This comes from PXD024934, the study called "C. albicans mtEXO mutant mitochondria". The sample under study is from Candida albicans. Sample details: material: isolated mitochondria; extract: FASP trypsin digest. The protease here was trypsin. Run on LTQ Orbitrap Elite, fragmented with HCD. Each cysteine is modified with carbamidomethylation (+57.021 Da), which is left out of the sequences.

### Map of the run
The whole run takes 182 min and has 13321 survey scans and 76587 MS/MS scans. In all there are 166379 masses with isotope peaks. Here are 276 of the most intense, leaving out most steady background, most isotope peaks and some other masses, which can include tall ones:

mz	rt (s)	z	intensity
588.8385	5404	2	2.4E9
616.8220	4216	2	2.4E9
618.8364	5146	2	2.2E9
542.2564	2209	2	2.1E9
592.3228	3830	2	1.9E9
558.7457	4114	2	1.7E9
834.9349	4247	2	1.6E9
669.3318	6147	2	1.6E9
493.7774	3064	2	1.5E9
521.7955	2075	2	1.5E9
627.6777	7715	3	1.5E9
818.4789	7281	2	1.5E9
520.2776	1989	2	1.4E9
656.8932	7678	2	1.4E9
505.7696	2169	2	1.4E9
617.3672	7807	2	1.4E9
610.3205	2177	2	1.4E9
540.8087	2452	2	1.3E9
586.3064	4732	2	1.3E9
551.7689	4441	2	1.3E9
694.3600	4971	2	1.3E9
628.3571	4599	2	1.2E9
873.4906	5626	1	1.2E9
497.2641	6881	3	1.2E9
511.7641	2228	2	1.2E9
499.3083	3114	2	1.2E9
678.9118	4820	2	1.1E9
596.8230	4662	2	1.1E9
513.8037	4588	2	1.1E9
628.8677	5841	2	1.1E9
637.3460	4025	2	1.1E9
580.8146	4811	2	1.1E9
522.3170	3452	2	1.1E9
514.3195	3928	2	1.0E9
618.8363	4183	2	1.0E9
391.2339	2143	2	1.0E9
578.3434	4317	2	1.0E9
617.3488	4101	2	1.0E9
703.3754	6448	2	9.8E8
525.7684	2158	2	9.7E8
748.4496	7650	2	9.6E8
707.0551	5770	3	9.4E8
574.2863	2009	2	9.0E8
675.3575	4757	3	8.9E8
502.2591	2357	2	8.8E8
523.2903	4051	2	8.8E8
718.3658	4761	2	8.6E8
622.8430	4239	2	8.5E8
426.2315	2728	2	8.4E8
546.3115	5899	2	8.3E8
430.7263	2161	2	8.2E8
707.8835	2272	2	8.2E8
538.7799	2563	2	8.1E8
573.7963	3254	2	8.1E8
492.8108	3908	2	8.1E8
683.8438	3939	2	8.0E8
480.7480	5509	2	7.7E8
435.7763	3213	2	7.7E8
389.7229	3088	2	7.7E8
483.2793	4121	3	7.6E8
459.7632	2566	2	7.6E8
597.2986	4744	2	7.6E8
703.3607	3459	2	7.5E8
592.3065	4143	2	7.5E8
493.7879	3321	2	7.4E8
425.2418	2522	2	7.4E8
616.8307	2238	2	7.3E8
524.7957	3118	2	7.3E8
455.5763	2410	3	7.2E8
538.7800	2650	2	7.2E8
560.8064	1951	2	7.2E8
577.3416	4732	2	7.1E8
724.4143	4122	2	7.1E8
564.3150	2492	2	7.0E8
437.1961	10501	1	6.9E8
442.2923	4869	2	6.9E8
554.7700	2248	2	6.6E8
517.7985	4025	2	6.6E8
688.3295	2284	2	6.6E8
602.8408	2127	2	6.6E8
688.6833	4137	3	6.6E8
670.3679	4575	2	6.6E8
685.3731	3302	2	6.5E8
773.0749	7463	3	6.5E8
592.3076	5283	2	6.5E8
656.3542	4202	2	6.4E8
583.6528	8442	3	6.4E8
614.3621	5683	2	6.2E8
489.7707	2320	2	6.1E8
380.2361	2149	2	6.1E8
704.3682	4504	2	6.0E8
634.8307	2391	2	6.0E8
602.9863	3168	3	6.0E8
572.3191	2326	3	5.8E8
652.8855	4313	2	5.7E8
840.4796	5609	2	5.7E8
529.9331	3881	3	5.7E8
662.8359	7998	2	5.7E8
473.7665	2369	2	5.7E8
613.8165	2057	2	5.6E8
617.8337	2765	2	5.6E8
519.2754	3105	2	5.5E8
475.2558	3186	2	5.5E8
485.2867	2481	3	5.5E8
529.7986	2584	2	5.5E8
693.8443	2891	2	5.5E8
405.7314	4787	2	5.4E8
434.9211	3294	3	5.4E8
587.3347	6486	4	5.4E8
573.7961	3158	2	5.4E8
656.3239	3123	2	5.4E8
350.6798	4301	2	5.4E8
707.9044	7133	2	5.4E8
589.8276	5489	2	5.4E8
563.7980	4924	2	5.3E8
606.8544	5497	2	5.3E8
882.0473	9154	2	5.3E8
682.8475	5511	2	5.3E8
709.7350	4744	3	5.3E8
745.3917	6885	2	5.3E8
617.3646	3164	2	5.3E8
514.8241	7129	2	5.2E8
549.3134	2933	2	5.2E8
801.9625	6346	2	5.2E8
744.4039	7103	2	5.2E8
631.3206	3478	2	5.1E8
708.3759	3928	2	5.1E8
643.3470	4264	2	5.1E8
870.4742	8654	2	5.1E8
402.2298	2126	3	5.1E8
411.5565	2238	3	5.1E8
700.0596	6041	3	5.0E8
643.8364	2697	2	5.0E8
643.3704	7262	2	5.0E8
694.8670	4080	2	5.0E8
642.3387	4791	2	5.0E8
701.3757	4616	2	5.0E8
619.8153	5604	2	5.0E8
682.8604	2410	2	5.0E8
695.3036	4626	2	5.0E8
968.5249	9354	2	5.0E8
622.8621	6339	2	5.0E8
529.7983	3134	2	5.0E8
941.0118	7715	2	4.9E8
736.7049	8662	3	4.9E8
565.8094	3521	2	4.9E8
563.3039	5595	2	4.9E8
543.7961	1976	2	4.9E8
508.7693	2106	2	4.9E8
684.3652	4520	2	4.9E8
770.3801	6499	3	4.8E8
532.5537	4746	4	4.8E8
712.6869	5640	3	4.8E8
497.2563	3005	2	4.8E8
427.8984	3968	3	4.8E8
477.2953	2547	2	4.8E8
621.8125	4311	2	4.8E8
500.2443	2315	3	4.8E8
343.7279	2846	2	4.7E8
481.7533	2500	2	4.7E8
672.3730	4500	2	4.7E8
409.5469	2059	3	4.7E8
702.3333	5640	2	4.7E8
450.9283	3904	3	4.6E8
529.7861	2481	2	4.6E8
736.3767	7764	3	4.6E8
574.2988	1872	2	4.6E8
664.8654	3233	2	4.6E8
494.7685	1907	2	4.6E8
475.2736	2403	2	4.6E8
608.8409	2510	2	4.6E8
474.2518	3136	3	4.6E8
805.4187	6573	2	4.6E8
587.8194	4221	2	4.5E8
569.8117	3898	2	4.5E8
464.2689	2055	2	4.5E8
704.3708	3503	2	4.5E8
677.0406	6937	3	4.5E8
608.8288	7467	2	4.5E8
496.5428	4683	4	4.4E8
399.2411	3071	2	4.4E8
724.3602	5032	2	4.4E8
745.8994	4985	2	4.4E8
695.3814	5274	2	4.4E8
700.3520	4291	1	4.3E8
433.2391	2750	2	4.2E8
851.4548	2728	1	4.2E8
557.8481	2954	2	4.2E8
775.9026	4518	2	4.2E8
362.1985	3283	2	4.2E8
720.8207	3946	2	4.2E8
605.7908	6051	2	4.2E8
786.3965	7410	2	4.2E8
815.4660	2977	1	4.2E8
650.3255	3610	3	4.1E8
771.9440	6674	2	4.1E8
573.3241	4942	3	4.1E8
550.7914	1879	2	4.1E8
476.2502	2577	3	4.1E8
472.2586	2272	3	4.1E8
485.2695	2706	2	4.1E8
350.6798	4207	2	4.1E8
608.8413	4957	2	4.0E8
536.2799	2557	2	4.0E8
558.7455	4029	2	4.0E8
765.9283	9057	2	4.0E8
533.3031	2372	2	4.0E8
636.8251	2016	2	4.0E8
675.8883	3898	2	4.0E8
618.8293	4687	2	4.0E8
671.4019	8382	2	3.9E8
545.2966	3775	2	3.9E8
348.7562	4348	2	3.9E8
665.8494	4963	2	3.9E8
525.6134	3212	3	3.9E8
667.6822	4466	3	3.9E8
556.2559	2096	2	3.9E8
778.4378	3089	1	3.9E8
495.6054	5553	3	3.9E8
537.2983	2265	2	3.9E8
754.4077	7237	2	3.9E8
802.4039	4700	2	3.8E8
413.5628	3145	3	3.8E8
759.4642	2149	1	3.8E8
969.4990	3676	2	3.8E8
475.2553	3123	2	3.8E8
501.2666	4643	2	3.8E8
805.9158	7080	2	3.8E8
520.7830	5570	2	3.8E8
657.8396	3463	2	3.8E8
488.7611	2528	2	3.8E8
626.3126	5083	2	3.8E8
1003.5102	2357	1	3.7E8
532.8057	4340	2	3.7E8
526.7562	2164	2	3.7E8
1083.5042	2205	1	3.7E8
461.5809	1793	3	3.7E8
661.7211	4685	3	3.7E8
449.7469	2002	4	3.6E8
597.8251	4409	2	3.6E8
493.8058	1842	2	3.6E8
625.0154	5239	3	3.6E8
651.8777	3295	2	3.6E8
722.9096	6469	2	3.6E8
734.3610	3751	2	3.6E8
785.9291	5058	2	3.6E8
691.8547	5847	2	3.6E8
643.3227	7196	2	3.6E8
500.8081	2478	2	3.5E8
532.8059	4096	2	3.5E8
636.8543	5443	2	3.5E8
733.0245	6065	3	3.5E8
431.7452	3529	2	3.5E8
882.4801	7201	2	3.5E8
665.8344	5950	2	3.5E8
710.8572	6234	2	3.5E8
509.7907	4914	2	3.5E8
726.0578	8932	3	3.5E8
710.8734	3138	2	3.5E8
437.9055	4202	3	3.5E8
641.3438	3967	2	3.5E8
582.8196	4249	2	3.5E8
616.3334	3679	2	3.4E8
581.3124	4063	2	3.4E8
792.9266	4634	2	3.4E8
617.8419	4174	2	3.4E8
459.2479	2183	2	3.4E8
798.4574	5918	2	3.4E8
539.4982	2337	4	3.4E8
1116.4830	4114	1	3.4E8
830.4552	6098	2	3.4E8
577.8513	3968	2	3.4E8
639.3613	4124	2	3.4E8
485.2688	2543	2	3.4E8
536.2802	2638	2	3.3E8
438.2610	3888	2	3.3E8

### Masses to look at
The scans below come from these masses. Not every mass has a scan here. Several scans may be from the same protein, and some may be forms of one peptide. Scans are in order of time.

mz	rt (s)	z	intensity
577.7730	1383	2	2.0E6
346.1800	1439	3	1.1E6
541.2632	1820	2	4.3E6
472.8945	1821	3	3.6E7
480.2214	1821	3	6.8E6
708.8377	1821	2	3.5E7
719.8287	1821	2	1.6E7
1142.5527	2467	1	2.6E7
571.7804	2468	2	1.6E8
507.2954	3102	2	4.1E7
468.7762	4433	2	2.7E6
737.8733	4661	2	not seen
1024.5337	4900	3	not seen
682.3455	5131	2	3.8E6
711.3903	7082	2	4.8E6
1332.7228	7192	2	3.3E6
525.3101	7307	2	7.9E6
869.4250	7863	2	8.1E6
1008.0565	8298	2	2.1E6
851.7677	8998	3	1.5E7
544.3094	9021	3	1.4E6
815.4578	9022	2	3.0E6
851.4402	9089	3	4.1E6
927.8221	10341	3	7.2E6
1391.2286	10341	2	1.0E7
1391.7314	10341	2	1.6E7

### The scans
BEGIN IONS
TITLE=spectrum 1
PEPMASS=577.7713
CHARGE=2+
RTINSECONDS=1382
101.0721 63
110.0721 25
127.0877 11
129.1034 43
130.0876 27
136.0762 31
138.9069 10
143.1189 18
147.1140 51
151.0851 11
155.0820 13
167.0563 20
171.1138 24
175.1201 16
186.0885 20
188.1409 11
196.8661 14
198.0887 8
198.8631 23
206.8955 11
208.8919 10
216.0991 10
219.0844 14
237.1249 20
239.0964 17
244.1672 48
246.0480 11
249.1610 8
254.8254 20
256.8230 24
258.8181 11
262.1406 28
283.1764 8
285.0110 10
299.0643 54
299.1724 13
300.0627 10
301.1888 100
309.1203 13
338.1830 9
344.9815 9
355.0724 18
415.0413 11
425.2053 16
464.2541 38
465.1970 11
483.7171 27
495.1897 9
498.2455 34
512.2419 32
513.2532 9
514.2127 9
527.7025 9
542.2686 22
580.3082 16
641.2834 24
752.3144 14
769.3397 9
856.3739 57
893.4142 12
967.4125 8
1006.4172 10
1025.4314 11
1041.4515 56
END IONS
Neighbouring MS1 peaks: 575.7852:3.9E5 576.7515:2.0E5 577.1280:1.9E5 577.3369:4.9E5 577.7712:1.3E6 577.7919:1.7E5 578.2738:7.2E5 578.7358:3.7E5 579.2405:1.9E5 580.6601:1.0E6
Best hit: LGQSQESYDK
Confidence: 99%
Source protein: Phosphoribosylaminoimidazole-succinocarboxamide synthase (ADE1, P43060)
Annotation: 101.0721: imm. Q, 129.1034: y1-H2O, 130.0876: y1-NH3, 136.0762: imm. Y, 143.1189: a2, 147.1140: y1, 171.1138: b2, 262.1406: y2, 299.1724: b3, 425.2053: y3, 483.7171: y8-H2O 2+, 512.2419: y4, 641.2834: y5, 752.3144: y6-NH3, 769.3397: y6, 856.3739: y7, 893.4142: b8, 967.4125: y8-NH3, 1041.4515: y9

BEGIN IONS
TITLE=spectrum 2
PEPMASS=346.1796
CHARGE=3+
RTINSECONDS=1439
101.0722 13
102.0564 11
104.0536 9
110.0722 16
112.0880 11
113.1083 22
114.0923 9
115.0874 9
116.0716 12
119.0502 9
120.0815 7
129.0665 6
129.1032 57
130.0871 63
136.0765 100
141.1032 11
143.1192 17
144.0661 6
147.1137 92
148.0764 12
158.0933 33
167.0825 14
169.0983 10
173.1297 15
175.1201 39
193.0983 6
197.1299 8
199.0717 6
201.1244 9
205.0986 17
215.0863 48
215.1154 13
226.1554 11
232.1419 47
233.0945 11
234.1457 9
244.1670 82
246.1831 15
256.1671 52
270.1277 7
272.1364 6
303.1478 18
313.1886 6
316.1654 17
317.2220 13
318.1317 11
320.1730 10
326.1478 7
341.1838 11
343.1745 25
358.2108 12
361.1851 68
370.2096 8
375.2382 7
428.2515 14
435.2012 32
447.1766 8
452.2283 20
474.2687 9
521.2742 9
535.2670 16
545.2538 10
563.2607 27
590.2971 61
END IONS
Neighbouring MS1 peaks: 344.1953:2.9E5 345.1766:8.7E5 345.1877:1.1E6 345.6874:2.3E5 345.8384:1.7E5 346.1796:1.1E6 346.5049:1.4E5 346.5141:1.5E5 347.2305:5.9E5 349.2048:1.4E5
Best hit: YRDQLEGR
Confidence: 99%
Source protein: Phosphoribosylaminoimidazole-succinocarboxamide synthase (ADE1, P43060)
Annotation: 101.0722: imm. Q, 102.0564: imm. E, 112.0880: imm. R-NH3, 136.0765: imm. Y, 158.0933: y1-NH3, 175.1201: y1, 215.1154: y2-NH3, 232.1419: y2, 303.1478: b2-NH3, 320.1730: b2, 343.1745: y3-H2O, 361.1851: y3, 435.2012: b3, 474.2687: y4, 535.2670: a4, 545.2538: b4-H2O, 563.2607: b4

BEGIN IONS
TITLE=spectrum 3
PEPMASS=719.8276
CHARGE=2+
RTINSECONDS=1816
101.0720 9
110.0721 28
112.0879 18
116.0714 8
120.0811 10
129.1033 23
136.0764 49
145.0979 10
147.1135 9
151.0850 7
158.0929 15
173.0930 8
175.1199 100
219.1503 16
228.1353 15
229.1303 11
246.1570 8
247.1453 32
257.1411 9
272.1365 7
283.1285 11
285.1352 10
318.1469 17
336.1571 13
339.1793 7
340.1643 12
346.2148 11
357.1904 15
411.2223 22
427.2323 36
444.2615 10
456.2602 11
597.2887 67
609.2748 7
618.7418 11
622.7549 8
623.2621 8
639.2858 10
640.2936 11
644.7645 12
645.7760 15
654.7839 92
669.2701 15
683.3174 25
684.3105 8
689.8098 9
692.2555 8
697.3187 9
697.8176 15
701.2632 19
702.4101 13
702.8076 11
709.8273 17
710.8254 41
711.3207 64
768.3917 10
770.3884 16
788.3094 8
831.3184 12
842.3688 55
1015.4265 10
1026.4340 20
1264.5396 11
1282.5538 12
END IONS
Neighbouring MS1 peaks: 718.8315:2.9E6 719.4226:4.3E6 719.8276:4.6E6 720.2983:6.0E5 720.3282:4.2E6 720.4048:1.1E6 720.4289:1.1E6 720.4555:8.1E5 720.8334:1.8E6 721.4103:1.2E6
Best hit: unidentified

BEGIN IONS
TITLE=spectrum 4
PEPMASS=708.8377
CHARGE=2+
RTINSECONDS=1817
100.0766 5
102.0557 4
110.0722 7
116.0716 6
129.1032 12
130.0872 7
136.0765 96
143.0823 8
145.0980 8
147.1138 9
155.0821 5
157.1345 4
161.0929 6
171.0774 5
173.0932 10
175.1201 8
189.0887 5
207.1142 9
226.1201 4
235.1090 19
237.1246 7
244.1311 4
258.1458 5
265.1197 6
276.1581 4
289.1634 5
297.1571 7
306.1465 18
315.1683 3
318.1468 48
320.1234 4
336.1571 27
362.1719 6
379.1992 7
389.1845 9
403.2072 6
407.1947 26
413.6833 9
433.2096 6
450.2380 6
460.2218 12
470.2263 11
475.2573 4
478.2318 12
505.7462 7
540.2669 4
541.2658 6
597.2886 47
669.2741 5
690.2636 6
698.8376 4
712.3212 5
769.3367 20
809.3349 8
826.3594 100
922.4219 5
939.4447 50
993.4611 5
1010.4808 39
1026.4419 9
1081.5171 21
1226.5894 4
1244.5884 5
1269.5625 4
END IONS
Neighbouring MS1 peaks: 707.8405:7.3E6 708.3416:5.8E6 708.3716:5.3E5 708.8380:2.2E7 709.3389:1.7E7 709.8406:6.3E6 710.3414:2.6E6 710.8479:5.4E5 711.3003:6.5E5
Best hit: ATYAALGGDGHNNR
Confidence: 99%
Source protein: Uncharacterized protein (CAALFM_C501420WA, A0A1D8PN67)
Annotation: 110.0722: imm. H, 136.0765: imm. Y, 143.0823: int. AA, 145.0980: a2, 155.0821: b2-H2O, 173.0932: b2, 175.1201: y1, 207.1142: int. YA-CO, 235.1090: int. YA, 237.1246: int. TY-CO, 265.1197: int. TY, 289.1634: y2, 306.1465: int. YAA, 318.1468: b3-H2O, 336.1571: b3, 379.1992: a4, 389.1845: b4-H2O, 403.2072: y3, 407.1947: b4, 413.6833: y8 2+, 450.2380: a5, 460.2218: b5-H2O, 470.2263: y9 2+, 478.2318: b5, 505.7462: y10 2+, 540.2669: y4, 541.2658: y11 2+, 597.2886: y5, 712.3212: y6, 769.3367: y7, 809.3349: y8-NH3, 826.3594: y8, 922.4219: y9-NH3, 939.4447: y9, 993.4611: y10-NH3, 1010.4808: y10, 1081.5171: y11, 1244.5884: y12

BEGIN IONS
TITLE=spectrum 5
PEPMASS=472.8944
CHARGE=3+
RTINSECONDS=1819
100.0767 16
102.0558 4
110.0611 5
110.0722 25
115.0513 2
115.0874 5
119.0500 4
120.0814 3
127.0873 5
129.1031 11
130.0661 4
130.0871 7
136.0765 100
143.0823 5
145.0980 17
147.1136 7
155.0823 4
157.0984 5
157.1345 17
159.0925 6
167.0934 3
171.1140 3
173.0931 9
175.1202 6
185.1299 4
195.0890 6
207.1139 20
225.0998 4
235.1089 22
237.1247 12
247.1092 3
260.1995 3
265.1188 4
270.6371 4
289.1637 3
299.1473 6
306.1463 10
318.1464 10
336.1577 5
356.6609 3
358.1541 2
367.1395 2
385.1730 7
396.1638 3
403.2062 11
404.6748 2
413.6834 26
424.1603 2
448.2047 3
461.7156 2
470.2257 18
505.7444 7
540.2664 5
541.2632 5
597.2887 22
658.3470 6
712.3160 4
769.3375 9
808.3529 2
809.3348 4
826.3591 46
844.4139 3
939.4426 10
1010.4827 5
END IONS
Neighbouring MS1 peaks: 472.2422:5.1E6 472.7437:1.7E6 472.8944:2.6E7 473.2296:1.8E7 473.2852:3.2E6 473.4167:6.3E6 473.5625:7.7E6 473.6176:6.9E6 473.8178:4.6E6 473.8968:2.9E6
The same neutral mass as scan 4, in a different charge state and at about the same time. Shared peaks include that scan's y7, y8, y8 2+, y9, y9 2+, y10, y10 2+ and y11 2+.
Best hit: ATYAALGGDGHNNR
Confidence: 99%
Source protein: Uncharacterized protein (CAALFM_C501420WA, A0A1D8PN67)
Annotation: 110.0722: imm. H, 115.0513: int. GG, 115.0874: int. AA-CO, 136.0765: imm. Y, 143.0823: int. AA, 145.0980: a2, 155.0823: b2-H2O, 157.1345: int. AL-CO, 167.0934: int. GH-CO, 171.1140: int. LG, 173.0931: b2, 175.1202: y1, 185.1299: int. AL, 195.0890: int. GH, 207.1139: int. YA-CO, 235.1089: int. YA, 237.1247: int. TY-CO, 247.1092: int. TY-H2O, 265.1188: int. TY, 270.6371: y4 2+, 289.1637: y2, 299.1473: y5 2+, 306.1463: int. YAA, 318.1464: b3-H2O, 336.1577: b3, 356.6609: y6 2+, 367.1395: int. GDGH, 385.1730: y7 2+, 403.2062: y3, 404.6748: y8-H2O 2+, 413.6834: y8 2+, 424.1603: int. DGHN, 461.7156: y9-NH3 2+, 470.2257: y9 2+, 505.7444: y10 2+, 540.2664: y4, 541.2632: y11 2+, 597.2887: y5, 712.3160: y6, 769.3375: y7, 808.3529: y8-H2O, 809.3348: y8-NH3, 826.3591: y8, 939.4426: y9, 1010.4827: y10

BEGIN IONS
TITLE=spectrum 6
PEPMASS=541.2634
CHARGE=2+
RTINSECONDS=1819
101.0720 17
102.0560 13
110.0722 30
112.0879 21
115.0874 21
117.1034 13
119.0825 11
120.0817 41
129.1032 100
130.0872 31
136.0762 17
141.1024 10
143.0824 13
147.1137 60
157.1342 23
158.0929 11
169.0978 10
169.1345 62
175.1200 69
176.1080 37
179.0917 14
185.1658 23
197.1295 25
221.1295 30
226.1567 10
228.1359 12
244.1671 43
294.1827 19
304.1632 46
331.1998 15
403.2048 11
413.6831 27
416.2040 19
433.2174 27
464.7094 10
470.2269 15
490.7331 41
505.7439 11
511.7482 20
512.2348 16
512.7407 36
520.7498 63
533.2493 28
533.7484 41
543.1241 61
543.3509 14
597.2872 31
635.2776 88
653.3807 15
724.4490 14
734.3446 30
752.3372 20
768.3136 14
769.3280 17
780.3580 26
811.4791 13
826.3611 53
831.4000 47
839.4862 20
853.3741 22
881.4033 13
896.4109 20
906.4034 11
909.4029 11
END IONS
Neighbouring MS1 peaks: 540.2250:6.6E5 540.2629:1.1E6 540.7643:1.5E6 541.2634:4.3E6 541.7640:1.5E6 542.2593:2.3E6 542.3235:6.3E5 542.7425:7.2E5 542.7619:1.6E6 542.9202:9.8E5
Compared with scan 4, the neutral mass is about 335.15 Da lighter. The two peak together, so the shorter may have broken off the longer in the ion source. The peaks in common include that scan's y1, y3, y5, y8, y8 2+, y9 2+ and y10 2+. Moved by the same mass: scan 4's b5 to 143.0824 (b2 here).
Best hit: AALGGDGHNNR
Confidence: 99%
Source protein: Uncharacterized protein (CAALFM_C501420WA, A0A1D8PN67)
Annotation: 110.0722: imm. H, 112.0879: imm. R-NH3, 115.0874: a2, 143.0824: b2, 158.0929: y1-NH3, 175.1200: y1, 403.2048: y3, 413.6831: y8 2+, 470.2269: y9 2+, 505.7439: y10 2+, 597.2872: y5, 826.3611: y8

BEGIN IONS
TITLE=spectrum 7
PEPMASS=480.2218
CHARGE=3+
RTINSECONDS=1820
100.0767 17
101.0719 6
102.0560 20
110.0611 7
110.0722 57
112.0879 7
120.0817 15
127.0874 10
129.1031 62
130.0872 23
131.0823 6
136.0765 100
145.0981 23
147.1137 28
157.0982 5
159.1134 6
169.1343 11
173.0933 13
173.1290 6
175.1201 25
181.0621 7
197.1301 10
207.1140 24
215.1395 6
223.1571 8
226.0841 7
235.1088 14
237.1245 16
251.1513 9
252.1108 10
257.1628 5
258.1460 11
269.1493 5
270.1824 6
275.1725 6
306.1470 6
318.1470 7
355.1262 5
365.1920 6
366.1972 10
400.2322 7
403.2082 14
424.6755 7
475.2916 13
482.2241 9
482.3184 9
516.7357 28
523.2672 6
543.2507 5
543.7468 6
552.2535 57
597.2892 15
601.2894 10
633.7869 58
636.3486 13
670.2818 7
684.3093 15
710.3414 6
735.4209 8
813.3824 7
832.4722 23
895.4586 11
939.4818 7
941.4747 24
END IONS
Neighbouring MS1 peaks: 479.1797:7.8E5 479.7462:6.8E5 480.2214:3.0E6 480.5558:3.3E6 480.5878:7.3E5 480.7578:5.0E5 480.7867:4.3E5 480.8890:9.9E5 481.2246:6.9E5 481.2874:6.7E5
Relative to scan 5, this peptide measures about 21.98 Da heavier. Recurring here: that scan's b2, y1, y3 and y5. Shifted by that mass, divided by the ion's charge: that scan's y8 2+ to 424.6755, y10 2+ to 516.7357, y11 2+ to 552.2535.
Best hit: ATYAALGGDGHNNR + a sodium ion in place of a proton (+21.982 Da) (site open)
Confidence: 90%
Source protein: Uncharacterized protein (CAALFM_C501420WA, A0A1D8PN67)
Annotation: 110.0722: imm. H, 112.0879: imm. R-NH3, 136.0765: imm. Y, 145.0981: a2, 173.0933: b2, 175.1201: y1, 207.1140: int. YA-CO, 235.1088: int. YA, 252.1108: int. HN, 306.1470: int. YAA, 318.1470: b3-H2O, 403.2082: y3, 424.6755: y8 2+, 516.7357: y10 2+, 543.2507: y11-H2O 2+, 543.7468: y11-NH3 2+, 552.2535: y11 2+, 597.2892: y5, 633.7869: y12 2+, 684.3093: y13 2+

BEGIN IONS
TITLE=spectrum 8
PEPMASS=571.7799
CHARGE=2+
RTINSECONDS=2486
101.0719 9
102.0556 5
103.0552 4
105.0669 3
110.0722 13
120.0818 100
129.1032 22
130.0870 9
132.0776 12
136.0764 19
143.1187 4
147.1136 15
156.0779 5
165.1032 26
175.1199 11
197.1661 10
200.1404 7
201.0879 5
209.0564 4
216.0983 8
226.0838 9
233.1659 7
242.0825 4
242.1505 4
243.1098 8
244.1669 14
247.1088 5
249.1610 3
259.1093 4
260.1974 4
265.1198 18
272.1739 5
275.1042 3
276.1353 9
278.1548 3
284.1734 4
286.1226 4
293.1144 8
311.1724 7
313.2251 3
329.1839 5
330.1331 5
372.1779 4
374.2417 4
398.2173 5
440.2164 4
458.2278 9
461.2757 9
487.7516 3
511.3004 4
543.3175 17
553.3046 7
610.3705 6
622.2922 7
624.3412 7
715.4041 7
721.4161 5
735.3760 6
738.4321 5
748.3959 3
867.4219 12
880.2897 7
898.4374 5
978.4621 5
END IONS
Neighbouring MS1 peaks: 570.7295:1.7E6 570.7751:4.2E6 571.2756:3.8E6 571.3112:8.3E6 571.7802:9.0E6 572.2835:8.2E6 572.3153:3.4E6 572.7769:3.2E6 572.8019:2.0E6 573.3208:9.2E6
Best hit: FQNEYSNIK
Confidence: 99%
Source protein: Thioredoxin (TRX1, A0A1D8PU69)
Annotation: 101.0719: imm. Q, 102.0556: imm. E, 120.0818: imm. F, 129.1032: y1-H2O, 130.0870: y1-NH3, 136.0764: imm. Y, 147.1136: y1, 259.1093: b2-NH3, 260.1974: y2, 276.1353: b2, 374.2417: y3, 461.2757: y4, 624.3412: y5, 735.3760: y6-H2O, 867.4219: y7, 978.4621: y8-NH3
Likely interfering peptide: EYIQVINHK/2 at m/z 572.31, with 284.1734: y2, 293.1144: b2, 398.2173: y3, 511.3004: y4, 610.3705: y5, 738.4321: y6

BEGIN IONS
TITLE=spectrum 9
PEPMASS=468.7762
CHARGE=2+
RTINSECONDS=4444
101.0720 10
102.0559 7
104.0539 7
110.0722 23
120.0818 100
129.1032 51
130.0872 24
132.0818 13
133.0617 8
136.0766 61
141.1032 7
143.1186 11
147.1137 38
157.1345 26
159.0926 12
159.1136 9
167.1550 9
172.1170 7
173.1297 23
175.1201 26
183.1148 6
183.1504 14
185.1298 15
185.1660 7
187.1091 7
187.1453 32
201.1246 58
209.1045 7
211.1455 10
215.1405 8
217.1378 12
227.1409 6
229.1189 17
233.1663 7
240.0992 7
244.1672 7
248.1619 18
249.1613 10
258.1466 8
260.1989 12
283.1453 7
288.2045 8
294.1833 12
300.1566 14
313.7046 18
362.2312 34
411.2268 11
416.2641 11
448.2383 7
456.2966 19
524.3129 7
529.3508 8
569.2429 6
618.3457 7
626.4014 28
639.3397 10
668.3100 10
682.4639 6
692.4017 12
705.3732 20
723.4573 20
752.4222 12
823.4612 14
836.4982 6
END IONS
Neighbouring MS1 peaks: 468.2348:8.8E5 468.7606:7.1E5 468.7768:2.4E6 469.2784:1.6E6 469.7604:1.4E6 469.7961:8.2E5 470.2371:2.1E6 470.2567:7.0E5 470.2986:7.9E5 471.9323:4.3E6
Best hit: IAIDLYTK
Confidence: 99%
Source protein: Phosphoribosylaminoimidazole-succinocarboxamide synthase (ADE1, P43060)
Annotation: 129.1032: y1-H2O, 130.0872: y1-NH3, 136.0766: imm. Y, 147.1137: y1, 157.1345: a2, 185.1298: b2, 248.1619: y2, 300.1566: int. AID, 411.2268: y3, 524.3129: y4, 639.3397: y5, 752.4222: y6, 823.4612: y7

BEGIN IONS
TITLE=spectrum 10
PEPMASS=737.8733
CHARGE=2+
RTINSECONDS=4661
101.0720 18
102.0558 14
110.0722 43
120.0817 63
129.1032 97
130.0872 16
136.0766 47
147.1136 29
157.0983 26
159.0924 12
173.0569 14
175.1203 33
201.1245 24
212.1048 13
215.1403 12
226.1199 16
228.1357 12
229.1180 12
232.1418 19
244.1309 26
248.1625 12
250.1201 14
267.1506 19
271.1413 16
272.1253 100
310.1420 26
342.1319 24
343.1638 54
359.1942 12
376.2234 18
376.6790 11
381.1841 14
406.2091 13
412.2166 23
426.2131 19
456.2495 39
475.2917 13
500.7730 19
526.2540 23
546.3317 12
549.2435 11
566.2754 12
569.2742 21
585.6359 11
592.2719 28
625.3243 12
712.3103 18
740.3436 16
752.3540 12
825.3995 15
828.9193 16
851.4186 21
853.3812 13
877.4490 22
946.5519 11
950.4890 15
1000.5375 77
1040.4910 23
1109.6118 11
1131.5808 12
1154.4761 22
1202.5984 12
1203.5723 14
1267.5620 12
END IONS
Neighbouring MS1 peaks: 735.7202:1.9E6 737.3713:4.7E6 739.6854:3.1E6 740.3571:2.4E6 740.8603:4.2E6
Best hit: DGVAMPEDIAVQTK selected as M+1
Confidence: 99%
Source protein: Phosphoribosylaminoimidazole-succinocarboxamide synthase (ADE1, P43060)
Annotation: 101.0720: imm. Q, 102.0558: imm. E, 129.1032: y1-H2O, 130.0872: y1-NH3, 147.1136: y1, 173.0569: b2, 228.1357: int. GVA, 244.1309: a3, 248.1625: y2, 272.1253: b3, 342.1319: int. PED, 343.1638: b4, 359.1942: y3-NH3, 376.2234: y3, 475.2917: y4, 500.7730: y9 2+, 526.2540: int. PEDIA, 546.3317: y5, 625.3243: int. PEDIAV, 1000.5375: y9, 1131.5808: y10

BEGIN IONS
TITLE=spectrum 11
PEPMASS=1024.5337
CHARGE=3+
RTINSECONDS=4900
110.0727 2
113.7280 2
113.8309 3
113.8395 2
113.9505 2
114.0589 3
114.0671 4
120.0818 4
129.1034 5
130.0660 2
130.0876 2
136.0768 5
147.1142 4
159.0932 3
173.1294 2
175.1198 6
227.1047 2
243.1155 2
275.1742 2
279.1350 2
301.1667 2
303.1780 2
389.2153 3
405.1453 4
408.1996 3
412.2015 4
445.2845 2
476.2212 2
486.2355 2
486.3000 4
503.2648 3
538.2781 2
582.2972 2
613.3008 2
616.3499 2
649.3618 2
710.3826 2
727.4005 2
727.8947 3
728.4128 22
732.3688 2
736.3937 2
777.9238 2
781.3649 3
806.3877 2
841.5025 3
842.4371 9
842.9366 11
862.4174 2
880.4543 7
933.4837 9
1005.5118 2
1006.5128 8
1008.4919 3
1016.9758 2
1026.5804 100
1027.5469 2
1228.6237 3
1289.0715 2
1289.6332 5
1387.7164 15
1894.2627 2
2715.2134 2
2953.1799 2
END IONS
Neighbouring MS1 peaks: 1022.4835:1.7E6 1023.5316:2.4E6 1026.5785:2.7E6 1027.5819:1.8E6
Best hit: unassigned

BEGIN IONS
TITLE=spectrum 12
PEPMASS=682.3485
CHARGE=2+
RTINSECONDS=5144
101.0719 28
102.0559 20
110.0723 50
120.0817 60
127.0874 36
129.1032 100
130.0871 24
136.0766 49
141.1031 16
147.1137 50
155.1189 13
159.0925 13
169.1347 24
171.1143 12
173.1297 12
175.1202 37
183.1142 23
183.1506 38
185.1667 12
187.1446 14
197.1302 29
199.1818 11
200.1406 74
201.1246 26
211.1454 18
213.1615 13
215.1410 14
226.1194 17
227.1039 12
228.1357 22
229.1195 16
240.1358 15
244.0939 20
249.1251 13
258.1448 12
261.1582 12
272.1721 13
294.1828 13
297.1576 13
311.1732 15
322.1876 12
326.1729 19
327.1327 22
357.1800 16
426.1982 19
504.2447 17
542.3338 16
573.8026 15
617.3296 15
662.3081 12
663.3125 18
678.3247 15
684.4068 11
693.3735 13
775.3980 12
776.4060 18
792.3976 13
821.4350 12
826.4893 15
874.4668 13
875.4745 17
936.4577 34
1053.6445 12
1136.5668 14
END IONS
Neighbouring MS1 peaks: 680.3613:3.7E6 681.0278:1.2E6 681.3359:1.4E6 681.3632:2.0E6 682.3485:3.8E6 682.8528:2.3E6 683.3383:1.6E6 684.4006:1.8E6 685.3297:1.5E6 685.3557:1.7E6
Best hit: NIENYLLNENK
Confidence: 99%
Source protein: Mitochondrial group I intron splicing factor CCM1 (CAALFM_C113010WA, A0A1D8PFL0)
Annotation: 102.0559: imm. E, 129.1032: y1-H2O, 130.0871: y1-NH3, 136.0766: imm. Y, 147.1137: y1, 200.1406: a2, 228.1357: b2, 261.1582: y2, 357.1800: b3, 504.2447: y4, 617.3296: y5, 875.4745: y7-H2O, 1136.5668: y9

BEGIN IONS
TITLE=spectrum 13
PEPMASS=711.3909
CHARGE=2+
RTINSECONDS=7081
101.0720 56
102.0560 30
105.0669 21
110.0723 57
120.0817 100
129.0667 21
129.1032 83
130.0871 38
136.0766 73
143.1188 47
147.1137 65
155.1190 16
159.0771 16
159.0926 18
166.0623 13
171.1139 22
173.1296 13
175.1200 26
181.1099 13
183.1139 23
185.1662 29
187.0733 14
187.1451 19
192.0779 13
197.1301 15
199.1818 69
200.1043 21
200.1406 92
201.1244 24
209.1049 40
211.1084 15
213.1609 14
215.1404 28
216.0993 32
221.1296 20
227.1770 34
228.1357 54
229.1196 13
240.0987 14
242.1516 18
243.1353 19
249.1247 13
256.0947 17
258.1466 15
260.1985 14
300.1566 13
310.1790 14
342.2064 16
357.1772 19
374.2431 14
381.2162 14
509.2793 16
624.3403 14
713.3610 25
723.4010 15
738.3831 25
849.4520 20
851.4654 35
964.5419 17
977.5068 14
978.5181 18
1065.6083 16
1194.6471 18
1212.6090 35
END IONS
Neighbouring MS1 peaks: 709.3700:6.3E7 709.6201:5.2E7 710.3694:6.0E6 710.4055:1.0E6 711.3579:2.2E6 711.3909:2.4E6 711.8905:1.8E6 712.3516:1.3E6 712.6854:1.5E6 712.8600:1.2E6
Best hit: NLETLINSYNLK
Confidence: 99%
Source protein: Uncharacterized protein (CAALFM_C112540WA, A0A1D8PFG1)
Annotation: 102.0560: imm. E, 129.1032: y1-H2O, 130.0871: y1-NH3, 136.0766: imm. Y, 147.1137: y1, 200.1406: a2, 211.1084: b2-NH3, 228.1357: b2, 260.1985: y2, 357.1772: b3, 374.2431: y3, 624.3403: y5, 738.3831: y6, 851.4654: y7, 964.5419: y8, 1065.6083: y9, 1194.6471: y10

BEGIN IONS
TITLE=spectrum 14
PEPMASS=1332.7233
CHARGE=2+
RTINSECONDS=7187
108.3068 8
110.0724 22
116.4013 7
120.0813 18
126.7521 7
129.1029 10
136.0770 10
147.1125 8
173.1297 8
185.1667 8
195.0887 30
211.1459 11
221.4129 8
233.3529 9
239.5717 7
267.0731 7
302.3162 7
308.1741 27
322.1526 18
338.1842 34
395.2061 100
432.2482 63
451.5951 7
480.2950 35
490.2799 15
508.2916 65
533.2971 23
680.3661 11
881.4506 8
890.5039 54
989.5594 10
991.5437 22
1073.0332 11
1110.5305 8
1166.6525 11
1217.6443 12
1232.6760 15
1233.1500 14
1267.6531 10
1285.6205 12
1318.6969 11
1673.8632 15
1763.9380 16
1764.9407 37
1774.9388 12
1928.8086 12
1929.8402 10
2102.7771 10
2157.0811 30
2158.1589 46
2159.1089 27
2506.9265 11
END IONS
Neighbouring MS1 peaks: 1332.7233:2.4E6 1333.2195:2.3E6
Best hit: TVHGIPIGDVVESQQITPIFTPSTK
Confidence: 99%
Source protein: Phosphoribosylaminoimidazole-succinocarboxamide synthase (ADE1, P43060)
Annotation: 110.0724: imm. H, 120.0813: imm. F, 129.1029: y1-H2O, 147.1125: y1, 173.1297: a2, 195.0887: int. HG, 211.1459: int. IP, 308.1741: int. HGI, 338.1842: b3, 395.2061: b4, 432.2482: y4, 480.2950: a5, 490.2799: b5-H2O, 508.2916: b5, 533.2971: y5, 680.3661: y6, 890.5039: y8, 989.5594: b10, 991.5437: y9, 1217.6443: b12, 1774.9388: b17

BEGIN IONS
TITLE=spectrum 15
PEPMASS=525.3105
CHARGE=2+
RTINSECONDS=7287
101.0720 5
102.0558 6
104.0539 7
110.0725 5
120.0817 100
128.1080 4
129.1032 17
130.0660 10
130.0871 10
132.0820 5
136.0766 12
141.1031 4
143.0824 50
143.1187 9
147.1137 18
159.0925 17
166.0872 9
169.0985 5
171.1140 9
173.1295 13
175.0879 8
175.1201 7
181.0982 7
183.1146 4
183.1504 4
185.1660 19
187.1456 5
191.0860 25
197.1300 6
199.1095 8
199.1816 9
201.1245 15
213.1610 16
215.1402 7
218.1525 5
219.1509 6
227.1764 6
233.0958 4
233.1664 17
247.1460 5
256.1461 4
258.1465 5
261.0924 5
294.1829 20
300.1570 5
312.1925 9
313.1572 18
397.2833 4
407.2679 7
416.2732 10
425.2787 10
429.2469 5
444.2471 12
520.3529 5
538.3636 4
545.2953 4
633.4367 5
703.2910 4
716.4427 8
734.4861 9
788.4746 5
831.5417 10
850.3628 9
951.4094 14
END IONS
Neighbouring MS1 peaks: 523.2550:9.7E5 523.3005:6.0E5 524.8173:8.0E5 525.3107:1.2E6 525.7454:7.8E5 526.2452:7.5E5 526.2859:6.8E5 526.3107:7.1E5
Best hit: SMPTLILFK
Confidence: 99%
Source protein: Thioredoxin (TRX1, A0A1D8PU69)
Annotation: 104.0539: imm. M, 120.0817: imm. F, 129.1032: y1-H2O, 130.0871: y1-NH3, 147.1137: y1, 191.0860: a2, 294.1829: y2, 312.1925: int. PTL, 407.2679: y3, 416.2732: y7 2+, 425.2787: int. PTLI, 520.3529: y4, 538.3636: int. PTLIL, 633.4367: y5, 734.4861: y6, 831.5417: y7

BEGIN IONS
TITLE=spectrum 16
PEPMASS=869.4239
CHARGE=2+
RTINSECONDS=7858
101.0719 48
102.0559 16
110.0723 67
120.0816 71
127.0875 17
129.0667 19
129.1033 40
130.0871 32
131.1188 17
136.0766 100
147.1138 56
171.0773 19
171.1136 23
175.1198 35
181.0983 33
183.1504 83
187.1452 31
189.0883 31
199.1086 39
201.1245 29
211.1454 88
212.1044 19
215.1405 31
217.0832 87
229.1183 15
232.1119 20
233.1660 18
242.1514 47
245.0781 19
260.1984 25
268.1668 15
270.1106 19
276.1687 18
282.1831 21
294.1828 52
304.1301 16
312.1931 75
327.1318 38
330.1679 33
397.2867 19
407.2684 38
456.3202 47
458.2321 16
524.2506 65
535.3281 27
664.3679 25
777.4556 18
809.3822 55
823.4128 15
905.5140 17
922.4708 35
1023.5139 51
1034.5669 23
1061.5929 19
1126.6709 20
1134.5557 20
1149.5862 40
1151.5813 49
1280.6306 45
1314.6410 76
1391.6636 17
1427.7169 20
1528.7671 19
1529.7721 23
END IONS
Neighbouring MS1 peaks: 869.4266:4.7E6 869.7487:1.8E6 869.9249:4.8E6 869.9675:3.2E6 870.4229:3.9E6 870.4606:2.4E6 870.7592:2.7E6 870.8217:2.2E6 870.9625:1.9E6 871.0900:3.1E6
Best hit: TDIQMDEQLEQFLK
Confidence: 99%
Source protein: Uncharacterized protein (CAALFM_C112540WA, A0A1D8PFG1)
Annotation: 101.0719: imm. Q, 102.0559: imm. E, 120.0816: imm. F, 129.1033: y1-H2O, 130.0871: y1-NH3, 147.1138: y1, 189.0883: a2, 217.0832: b2, 260.1984: y2, 330.1679: b3, 407.2684: y3, 458.2321: b4, 535.3281: y4, 664.3679: y5, 777.4556: y6, 905.5140: y7, 1034.5669: y8, 1149.5862: y9, 1280.6306: y10, 1391.6636: y11-NH3
Likely interfering peptide: LPTIYQTLGLDYGER/2 at m/z 869.96, with 175.1198: y1, 211.1454: b2, 312.1931: b3, 524.2506: y4, 809.3822: y7, 922.4708: y8, 1023.5139: y9, 1151.5813: y10, 1314.6410: y11, 1427.7169: y12, 1528.7671: y13

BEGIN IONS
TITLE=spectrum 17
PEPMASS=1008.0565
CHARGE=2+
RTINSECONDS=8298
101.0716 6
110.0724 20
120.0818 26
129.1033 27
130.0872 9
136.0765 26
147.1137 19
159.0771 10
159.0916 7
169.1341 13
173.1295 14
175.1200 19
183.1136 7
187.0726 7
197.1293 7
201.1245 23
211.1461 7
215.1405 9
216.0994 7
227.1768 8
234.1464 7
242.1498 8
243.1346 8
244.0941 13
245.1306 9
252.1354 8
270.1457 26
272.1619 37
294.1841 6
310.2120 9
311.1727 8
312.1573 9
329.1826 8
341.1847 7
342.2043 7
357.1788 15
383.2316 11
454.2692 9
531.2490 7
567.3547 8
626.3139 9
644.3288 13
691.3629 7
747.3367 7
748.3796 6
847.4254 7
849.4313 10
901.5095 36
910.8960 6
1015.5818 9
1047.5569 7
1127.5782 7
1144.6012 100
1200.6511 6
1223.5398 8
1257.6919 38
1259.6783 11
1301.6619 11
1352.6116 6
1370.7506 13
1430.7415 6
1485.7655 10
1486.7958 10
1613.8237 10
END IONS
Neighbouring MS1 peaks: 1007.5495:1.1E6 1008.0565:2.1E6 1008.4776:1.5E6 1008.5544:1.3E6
Best hit: SALLSLETDALPINTITDK
Confidence: 90%
Source protein: rDNA-binding RNA polymerase I transcriptional factor (RRN3, Q59L42)
Annotation: 129.1033: y1-H2O, 130.0872: y1-NH3, 147.1137: y1, 159.0771: b2, 272.1619: b3, 454.2692: b5-H2O, 567.3547: b6-H2O, 691.3629: y6, 901.5095: y8, 1200.6511: y11, 1430.7415: y13, 1613.8237: y15-NH3
Likely interfering peptide: ISSIQDILPSLELSNQTR/2 at m/z 1007.55, with 175.1200: y1, 201.1245: b2, 644.3288: b6, 847.4254: y7, 1144.6012: y10, 1257.6919: y11

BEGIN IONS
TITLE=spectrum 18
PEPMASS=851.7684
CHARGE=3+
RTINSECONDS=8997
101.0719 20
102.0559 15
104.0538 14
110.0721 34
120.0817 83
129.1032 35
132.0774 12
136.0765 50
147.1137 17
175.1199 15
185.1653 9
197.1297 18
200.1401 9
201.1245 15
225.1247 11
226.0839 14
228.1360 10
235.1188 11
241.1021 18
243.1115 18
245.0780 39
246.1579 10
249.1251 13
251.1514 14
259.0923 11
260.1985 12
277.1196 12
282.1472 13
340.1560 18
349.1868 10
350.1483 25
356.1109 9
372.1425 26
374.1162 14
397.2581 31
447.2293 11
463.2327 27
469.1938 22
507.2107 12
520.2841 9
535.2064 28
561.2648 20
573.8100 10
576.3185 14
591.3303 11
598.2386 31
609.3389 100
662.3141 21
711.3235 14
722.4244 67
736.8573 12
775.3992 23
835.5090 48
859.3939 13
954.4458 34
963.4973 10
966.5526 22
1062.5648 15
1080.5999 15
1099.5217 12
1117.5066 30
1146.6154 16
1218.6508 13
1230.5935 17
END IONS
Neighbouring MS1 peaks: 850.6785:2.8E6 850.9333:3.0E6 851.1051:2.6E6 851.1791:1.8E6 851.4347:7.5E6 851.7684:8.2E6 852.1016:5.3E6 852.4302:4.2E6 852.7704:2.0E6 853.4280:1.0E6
Best hit: FEFGLDGDKIVLVDEVLTPDSSR selected as M+2
Confidence: 70%
Close rivals: something else (30%)
Source protein: Phosphoribosylaminoimidazole-succinocarboxamide synthase (ADE1, P43060), if the peptide is right
Annotation: 102.0559: imm. E, 120.0817: imm. F, 175.1199: y1, 249.1251: a2, 277.1196: b2, 349.1868: y3, 561.2648: y5, 662.3141: y6, 775.3992: y7

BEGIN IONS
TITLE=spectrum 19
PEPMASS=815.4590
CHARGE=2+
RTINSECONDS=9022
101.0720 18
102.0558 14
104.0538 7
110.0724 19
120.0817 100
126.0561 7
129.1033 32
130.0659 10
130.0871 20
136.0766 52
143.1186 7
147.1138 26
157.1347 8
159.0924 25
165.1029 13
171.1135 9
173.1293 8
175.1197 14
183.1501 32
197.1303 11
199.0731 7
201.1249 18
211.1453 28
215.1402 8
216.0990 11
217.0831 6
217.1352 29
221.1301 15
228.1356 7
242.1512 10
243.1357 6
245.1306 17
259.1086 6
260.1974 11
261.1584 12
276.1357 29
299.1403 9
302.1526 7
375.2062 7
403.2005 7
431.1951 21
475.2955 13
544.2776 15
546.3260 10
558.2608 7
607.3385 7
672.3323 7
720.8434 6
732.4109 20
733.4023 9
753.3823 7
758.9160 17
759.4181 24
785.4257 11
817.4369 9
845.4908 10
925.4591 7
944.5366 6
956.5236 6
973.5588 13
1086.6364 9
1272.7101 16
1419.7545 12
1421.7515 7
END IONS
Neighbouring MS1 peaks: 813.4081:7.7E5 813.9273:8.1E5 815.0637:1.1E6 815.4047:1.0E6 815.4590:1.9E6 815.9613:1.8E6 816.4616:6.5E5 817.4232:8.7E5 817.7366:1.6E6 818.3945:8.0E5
Best hit: IPFGEIQIWASQLK
Confidence: 99%
Source protein: Mitochondrial group I intron splicing factor CCM1 (CAALFM_C113010WA, A0A1D8PFL0)
Annotation: 101.0720: imm. Q, 102.0558: imm. E, 120.0817: imm. F, 129.1033: y1-H2O, 130.0871: y1-NH3, 147.1138: y1, 159.0924: imm. W, 183.1501: a2, 211.1453: b2, 215.1402: int. EI-CO, 216.0990: int. SQ, 217.1352: int. PF-CO, 242.1512: int. IQ, 243.1357: int. EI, 245.1306: int. PF, 260.1974: y2, 302.1526: int. PFG, 431.1951: int. PFGE, 475.2955: y4, 544.2776: b5, 546.3260: y5, 732.4109: y6, 758.9160: y13 2+, 759.4181: y13 2+ 13C, 785.4257: b7, 845.4908: y7, 956.5236: y8-NH3, 973.5588: y8, 1086.6364: y9, 1272.7101: y11, 1419.7545: y12

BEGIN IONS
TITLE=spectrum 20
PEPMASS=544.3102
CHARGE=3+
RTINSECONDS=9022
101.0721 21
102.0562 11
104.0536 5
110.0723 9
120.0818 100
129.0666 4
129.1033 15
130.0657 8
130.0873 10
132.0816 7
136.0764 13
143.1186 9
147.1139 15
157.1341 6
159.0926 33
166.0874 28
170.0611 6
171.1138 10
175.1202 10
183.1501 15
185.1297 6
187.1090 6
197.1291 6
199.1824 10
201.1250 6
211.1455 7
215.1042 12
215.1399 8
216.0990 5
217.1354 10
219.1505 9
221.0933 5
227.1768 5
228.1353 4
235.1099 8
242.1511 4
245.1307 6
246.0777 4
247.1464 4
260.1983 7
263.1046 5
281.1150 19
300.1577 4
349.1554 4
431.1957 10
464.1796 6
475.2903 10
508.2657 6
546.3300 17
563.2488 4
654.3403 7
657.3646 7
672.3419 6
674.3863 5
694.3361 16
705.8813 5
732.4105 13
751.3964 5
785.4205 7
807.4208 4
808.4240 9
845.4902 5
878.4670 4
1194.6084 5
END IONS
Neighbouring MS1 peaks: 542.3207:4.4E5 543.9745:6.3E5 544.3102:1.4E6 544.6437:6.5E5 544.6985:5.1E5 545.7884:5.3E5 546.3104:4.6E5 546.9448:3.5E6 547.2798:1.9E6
Best hit: IPFGEIQIWASQLK selected as M+1
Confidence: 99%
Source protein: Mitochondrial group I intron splicing factor CCM1 (CAALFM_C113010WA, A0A1D8PFL0)
Annotation: 101.0721: imm. Q, 102.0562: imm. E, 120.0818: imm. F, 129.1033: y1-H2O, 130.0873: y1-NH3, 147.1139: y1, 159.0926: imm. W, 183.1501: a2, 211.1455: b2, 260.1983: y2, 300.1577: int. GEI, 431.1957: int. PFGE, 475.2903: y4, 546.3300: y5, 657.3646: b6, 672.3419: int. PFGEIQ, 732.4105: y6, 785.4205: b7, 845.4902: y7

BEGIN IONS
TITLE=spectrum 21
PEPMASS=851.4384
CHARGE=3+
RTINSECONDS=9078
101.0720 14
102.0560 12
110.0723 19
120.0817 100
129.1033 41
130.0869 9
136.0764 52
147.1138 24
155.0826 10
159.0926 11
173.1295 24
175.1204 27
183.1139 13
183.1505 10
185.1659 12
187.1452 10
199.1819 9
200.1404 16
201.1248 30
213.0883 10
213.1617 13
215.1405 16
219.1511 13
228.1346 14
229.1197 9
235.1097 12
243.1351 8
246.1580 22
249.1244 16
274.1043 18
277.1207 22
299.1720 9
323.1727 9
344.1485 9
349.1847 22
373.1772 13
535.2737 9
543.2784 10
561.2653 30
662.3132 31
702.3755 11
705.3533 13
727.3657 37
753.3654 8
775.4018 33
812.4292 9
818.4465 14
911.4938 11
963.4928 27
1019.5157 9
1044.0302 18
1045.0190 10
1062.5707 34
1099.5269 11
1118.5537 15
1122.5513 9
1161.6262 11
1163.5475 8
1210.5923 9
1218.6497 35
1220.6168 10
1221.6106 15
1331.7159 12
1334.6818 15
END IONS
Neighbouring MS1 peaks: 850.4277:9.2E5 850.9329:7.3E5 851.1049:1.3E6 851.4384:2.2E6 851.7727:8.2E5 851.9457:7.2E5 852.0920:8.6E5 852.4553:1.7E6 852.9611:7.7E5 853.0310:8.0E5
Best hit: FEFGLDGDKIVLVDEVLTPDSSR selected as M+1
Confidence: 90%
Source protein: Phosphoribosylaminoimidazole-succinocarboxamide synthase (ADE1, P43060)
Annotation: 102.0560: imm. E, 120.0817: imm. F, 175.1204: y1, 249.1244: a2, 277.1207: b2, 344.1485: int. VDE, 349.1847: y3, 561.2653: y5, 662.3132: y6, 775.4018: y7, 1118.5537: y10, 1122.5513: b10, 1221.6106: b11, 1334.6818: b12

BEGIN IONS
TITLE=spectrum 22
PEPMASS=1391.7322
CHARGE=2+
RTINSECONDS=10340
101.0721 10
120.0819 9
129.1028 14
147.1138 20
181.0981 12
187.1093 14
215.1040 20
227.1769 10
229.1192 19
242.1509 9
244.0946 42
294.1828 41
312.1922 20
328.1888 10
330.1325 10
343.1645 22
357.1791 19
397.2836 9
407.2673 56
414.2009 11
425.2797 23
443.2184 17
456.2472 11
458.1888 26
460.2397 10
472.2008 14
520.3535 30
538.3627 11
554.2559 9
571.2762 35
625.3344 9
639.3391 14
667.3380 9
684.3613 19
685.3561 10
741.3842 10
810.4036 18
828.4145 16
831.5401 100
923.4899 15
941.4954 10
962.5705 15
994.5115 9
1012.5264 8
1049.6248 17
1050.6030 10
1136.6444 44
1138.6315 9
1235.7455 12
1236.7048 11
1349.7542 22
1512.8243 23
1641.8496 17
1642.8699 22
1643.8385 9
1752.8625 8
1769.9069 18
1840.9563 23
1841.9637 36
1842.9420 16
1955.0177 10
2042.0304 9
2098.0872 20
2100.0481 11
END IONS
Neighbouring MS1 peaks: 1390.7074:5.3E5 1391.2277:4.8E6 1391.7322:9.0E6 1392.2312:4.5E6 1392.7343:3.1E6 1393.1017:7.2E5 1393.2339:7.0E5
Best hit: IDVDQLGSLAQEYNVSSMPTLILFK selected as M+1
Confidence: 99%
Source protein: Thioredoxin (TRX1, A0A1D8PU69)
Annotation: 101.0721: imm. Q, 120.0819: imm. F, 129.1028: y1-H2O, 147.1138: y1, 187.1093: int. VS, 215.1040: int. DV, 227.1769: int. LI, 229.1192: b2, 242.1509: int. QL, 244.0946: int. DQ, 294.1828: y2, 312.1922: int. PTL, 328.1888: b3, 330.1325: int. DVD, 343.1645: int. VDQ, 357.1791: int. DQL, 407.2673: y3, 414.2009: int. DQLG, 425.2797: int. PTLI, 443.2184: b4, 456.2472: int. VDQL, 458.1888: int. DVDQ, 520.3535: y4, 538.3627: int. PTLIL, 554.2559: b5-NH3, 571.2762: b5, 667.3380: b6-NH3, 684.3613: b6, 741.3842: b7, 810.4036: b8-H2O, 828.4145: b8, 831.5401: y7, 923.4899: b9-H2O, 941.4954: b9, 962.5705: y8, 994.5115: b10-H2O, 1012.5264: b10, 1049.6248: y9, 1136.6444: y10, 1349.7542: y12, 1512.8243: y13, 1641.8496: y14, 1769.9069: y15, 1840.9563: y16, 1841.9637: y16 13C, 2098.0872: y19

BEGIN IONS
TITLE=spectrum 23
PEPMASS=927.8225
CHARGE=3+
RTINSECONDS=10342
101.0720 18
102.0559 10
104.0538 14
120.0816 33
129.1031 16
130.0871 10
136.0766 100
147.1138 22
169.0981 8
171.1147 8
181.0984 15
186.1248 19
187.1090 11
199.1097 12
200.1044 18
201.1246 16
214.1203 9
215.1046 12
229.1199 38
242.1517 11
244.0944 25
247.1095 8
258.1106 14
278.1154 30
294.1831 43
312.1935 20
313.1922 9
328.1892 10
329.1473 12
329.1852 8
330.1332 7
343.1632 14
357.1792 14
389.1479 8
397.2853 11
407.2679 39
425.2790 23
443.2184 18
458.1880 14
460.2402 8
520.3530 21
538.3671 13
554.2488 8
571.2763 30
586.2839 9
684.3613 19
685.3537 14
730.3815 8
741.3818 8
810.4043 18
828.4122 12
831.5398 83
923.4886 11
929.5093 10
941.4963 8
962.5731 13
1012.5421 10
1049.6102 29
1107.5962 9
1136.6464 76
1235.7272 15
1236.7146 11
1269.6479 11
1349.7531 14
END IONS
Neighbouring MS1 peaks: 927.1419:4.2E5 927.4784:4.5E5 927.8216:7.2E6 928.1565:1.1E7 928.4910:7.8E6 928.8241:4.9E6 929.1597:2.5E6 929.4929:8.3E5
Compared with scan 15, this peptide measures about 1731.84 Da heavier. Shared peaks include that scan's y1, y2, y3, y4 and y7.
Best hit: IDVDQLGSLAQEYNVSSMPTLILFK
Confidence: 99%
Source protein: Thioredoxin (TRX1, A0A1D8PU69)
Annotation: 101.0720: imm. Q, 102.0559: imm. E, 104.0538: imm. M, 120.0816: imm. F, 129.1031: y1-H2O, 130.0871: y1-NH3, 136.0766: imm. Y, 147.1138: y1, 169.0981: int. VS-H2O, 171.1147: int. LG, 181.0984: int. PT-H2O, 186.1248: int. NV-CO, 187.1090: int. VS, 199.1097: int. PT, 200.1044: int. AQ, 201.1246: a2, 214.1203: int. NV, 215.1046: int. DV, 229.1199: b2, 242.1517: int. QL, 244.0944: int. DQ, 258.1106: int. QE, 278.1154: int. YN, 294.1831: y2, 312.1935: int. PTL, 328.1892: b3, 329.1473: int. AQE, 329.1852: int. GSLA, 330.1332: int. DVD, 343.1632: int. VDQ, 357.1792: int. DQL, 407.2679: y3, 425.2790: int. PTLI, 443.2184: b4, 458.1880: int. DVDQ, 520.3530: y4, 538.3671: int. PTLIL, 554.2488: b5-NH3, 571.2763: b5, 684.3613: b6, 741.3818: b7, 810.4043: b8-H2O, 828.4122: b8, 831.5398: y7, 923.4886: b9-H2O, 941.4963: b9, 962.5731: y8, 1012.5421: b10, 1049.6102: y9, 1136.6464: y10, 1269.6479: b12, 1349.7531: y12

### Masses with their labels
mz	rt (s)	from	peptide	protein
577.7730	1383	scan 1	LGQSQESYDK	ADE1
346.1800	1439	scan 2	YRDQLEGR	ADE1
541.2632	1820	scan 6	AALGGDGHNNR	Uncharacterized protein (A0A1D8PN67)
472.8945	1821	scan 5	ATYAALGGDGHNNR	Uncharacterized protein (A0A1D8PN67)
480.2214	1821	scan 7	ATYAALGGDGHNNR plus a sodium ion in place of a proton (+21.982 Da), site not determined	Uncharacterized protein (A0A1D8PN67)
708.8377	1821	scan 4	ATYAALGGDGHNNR	Uncharacterized protein (A0A1D8PN67)
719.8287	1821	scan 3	no label	-
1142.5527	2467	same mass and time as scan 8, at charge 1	FQNEYSNIK	TRX1
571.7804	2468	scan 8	FQNEYSNIK	TRX1
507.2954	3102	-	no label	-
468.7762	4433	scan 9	IAIDLYTK	ADE1
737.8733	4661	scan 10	DGVAMPEDIAVQTK selected as M+1	ADE1
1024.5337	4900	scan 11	no label	-
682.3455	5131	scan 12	NIENYLLNENK	Mitochondrial group I intron splicing factor CCM1 (A0A1D8PFL0)
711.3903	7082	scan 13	NLETLINSYNLK	Uncharacterized protein (A0A1D8PFG1)
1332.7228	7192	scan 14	TVHGIPIGDVVESQQITPIFTPSTK	ADE1
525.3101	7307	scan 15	SMPTLILFK	TRX1
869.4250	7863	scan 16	TDIQMDEQLEQFLK	Uncharacterized protein (A0A1D8PFG1)
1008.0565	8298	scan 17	SALLSLETDALPINTITDK	RRN3
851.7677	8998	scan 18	FEFGLDGDKIVLVDEVLTPDSSR selected as M+2 (uncertain)	ADE1, if the peptide is right
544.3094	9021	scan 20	IPFGEIQIWASQLK selected as M+1	Mitochondrial group I intron splicing factor CCM1 (A0A1D8PFL0)
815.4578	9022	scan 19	IPFGEIQIWASQLK	Mitochondrial group I intron splicing factor CCM1 (A0A1D8PFL0)
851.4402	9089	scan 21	FEFGLDGDKIVLVDEVLTPDSSR selected as M+1	ADE1
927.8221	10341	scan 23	IDVDQLGSLAQEYNVSSMPTLILFK	TRX1
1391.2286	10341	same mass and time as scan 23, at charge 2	IDVDQLGSLAQEYNVSSMPTLILFK	TRX1
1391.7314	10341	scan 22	IDVDQLGSLAQEYNVSSMPTLILFK selected as M+1	TRX1

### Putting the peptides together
- Scans 1, 2, 9, 10, 14 and 21: 6 peptides of Phosphoribosylaminoimidazole-succinocarboxamide synthase (ADE1, P43060). These scans cover residues 87-94, 127-151, 181-188, 205-227, 236-245 and 261-274 of its 291 residues. Scan 18 may belong here too.
- Scans 4, 5, 6 and 7: 2 peptides of Uncharacterized protein (CAALFM_C501420WA, A0A1D8PN67). These scans cover residues 60-73 of its 83 residues.
- Scans 8, 15, 22 and 23: 3 peptides of Thioredoxin (TRX1, A0A1D8PU69). These scans cover residues 43-51 and 55-79 of its 103 residues.
- Scans 12, 19 and 20: 2 peptides of Mitochondrial group I intron splicing factor CCM1 (CAALFM_C113010WA, A0A1D8PFL0). These scans cover residues 214-224 and 615-628 of its 1174 residues.
- Scans 13 and 16: 2 peptides of Uncharacterized protein (CAALFM_C112540WA, A0A1D8PFG1). These scans cover residues 69-80 and 118-131 of its 178 residues.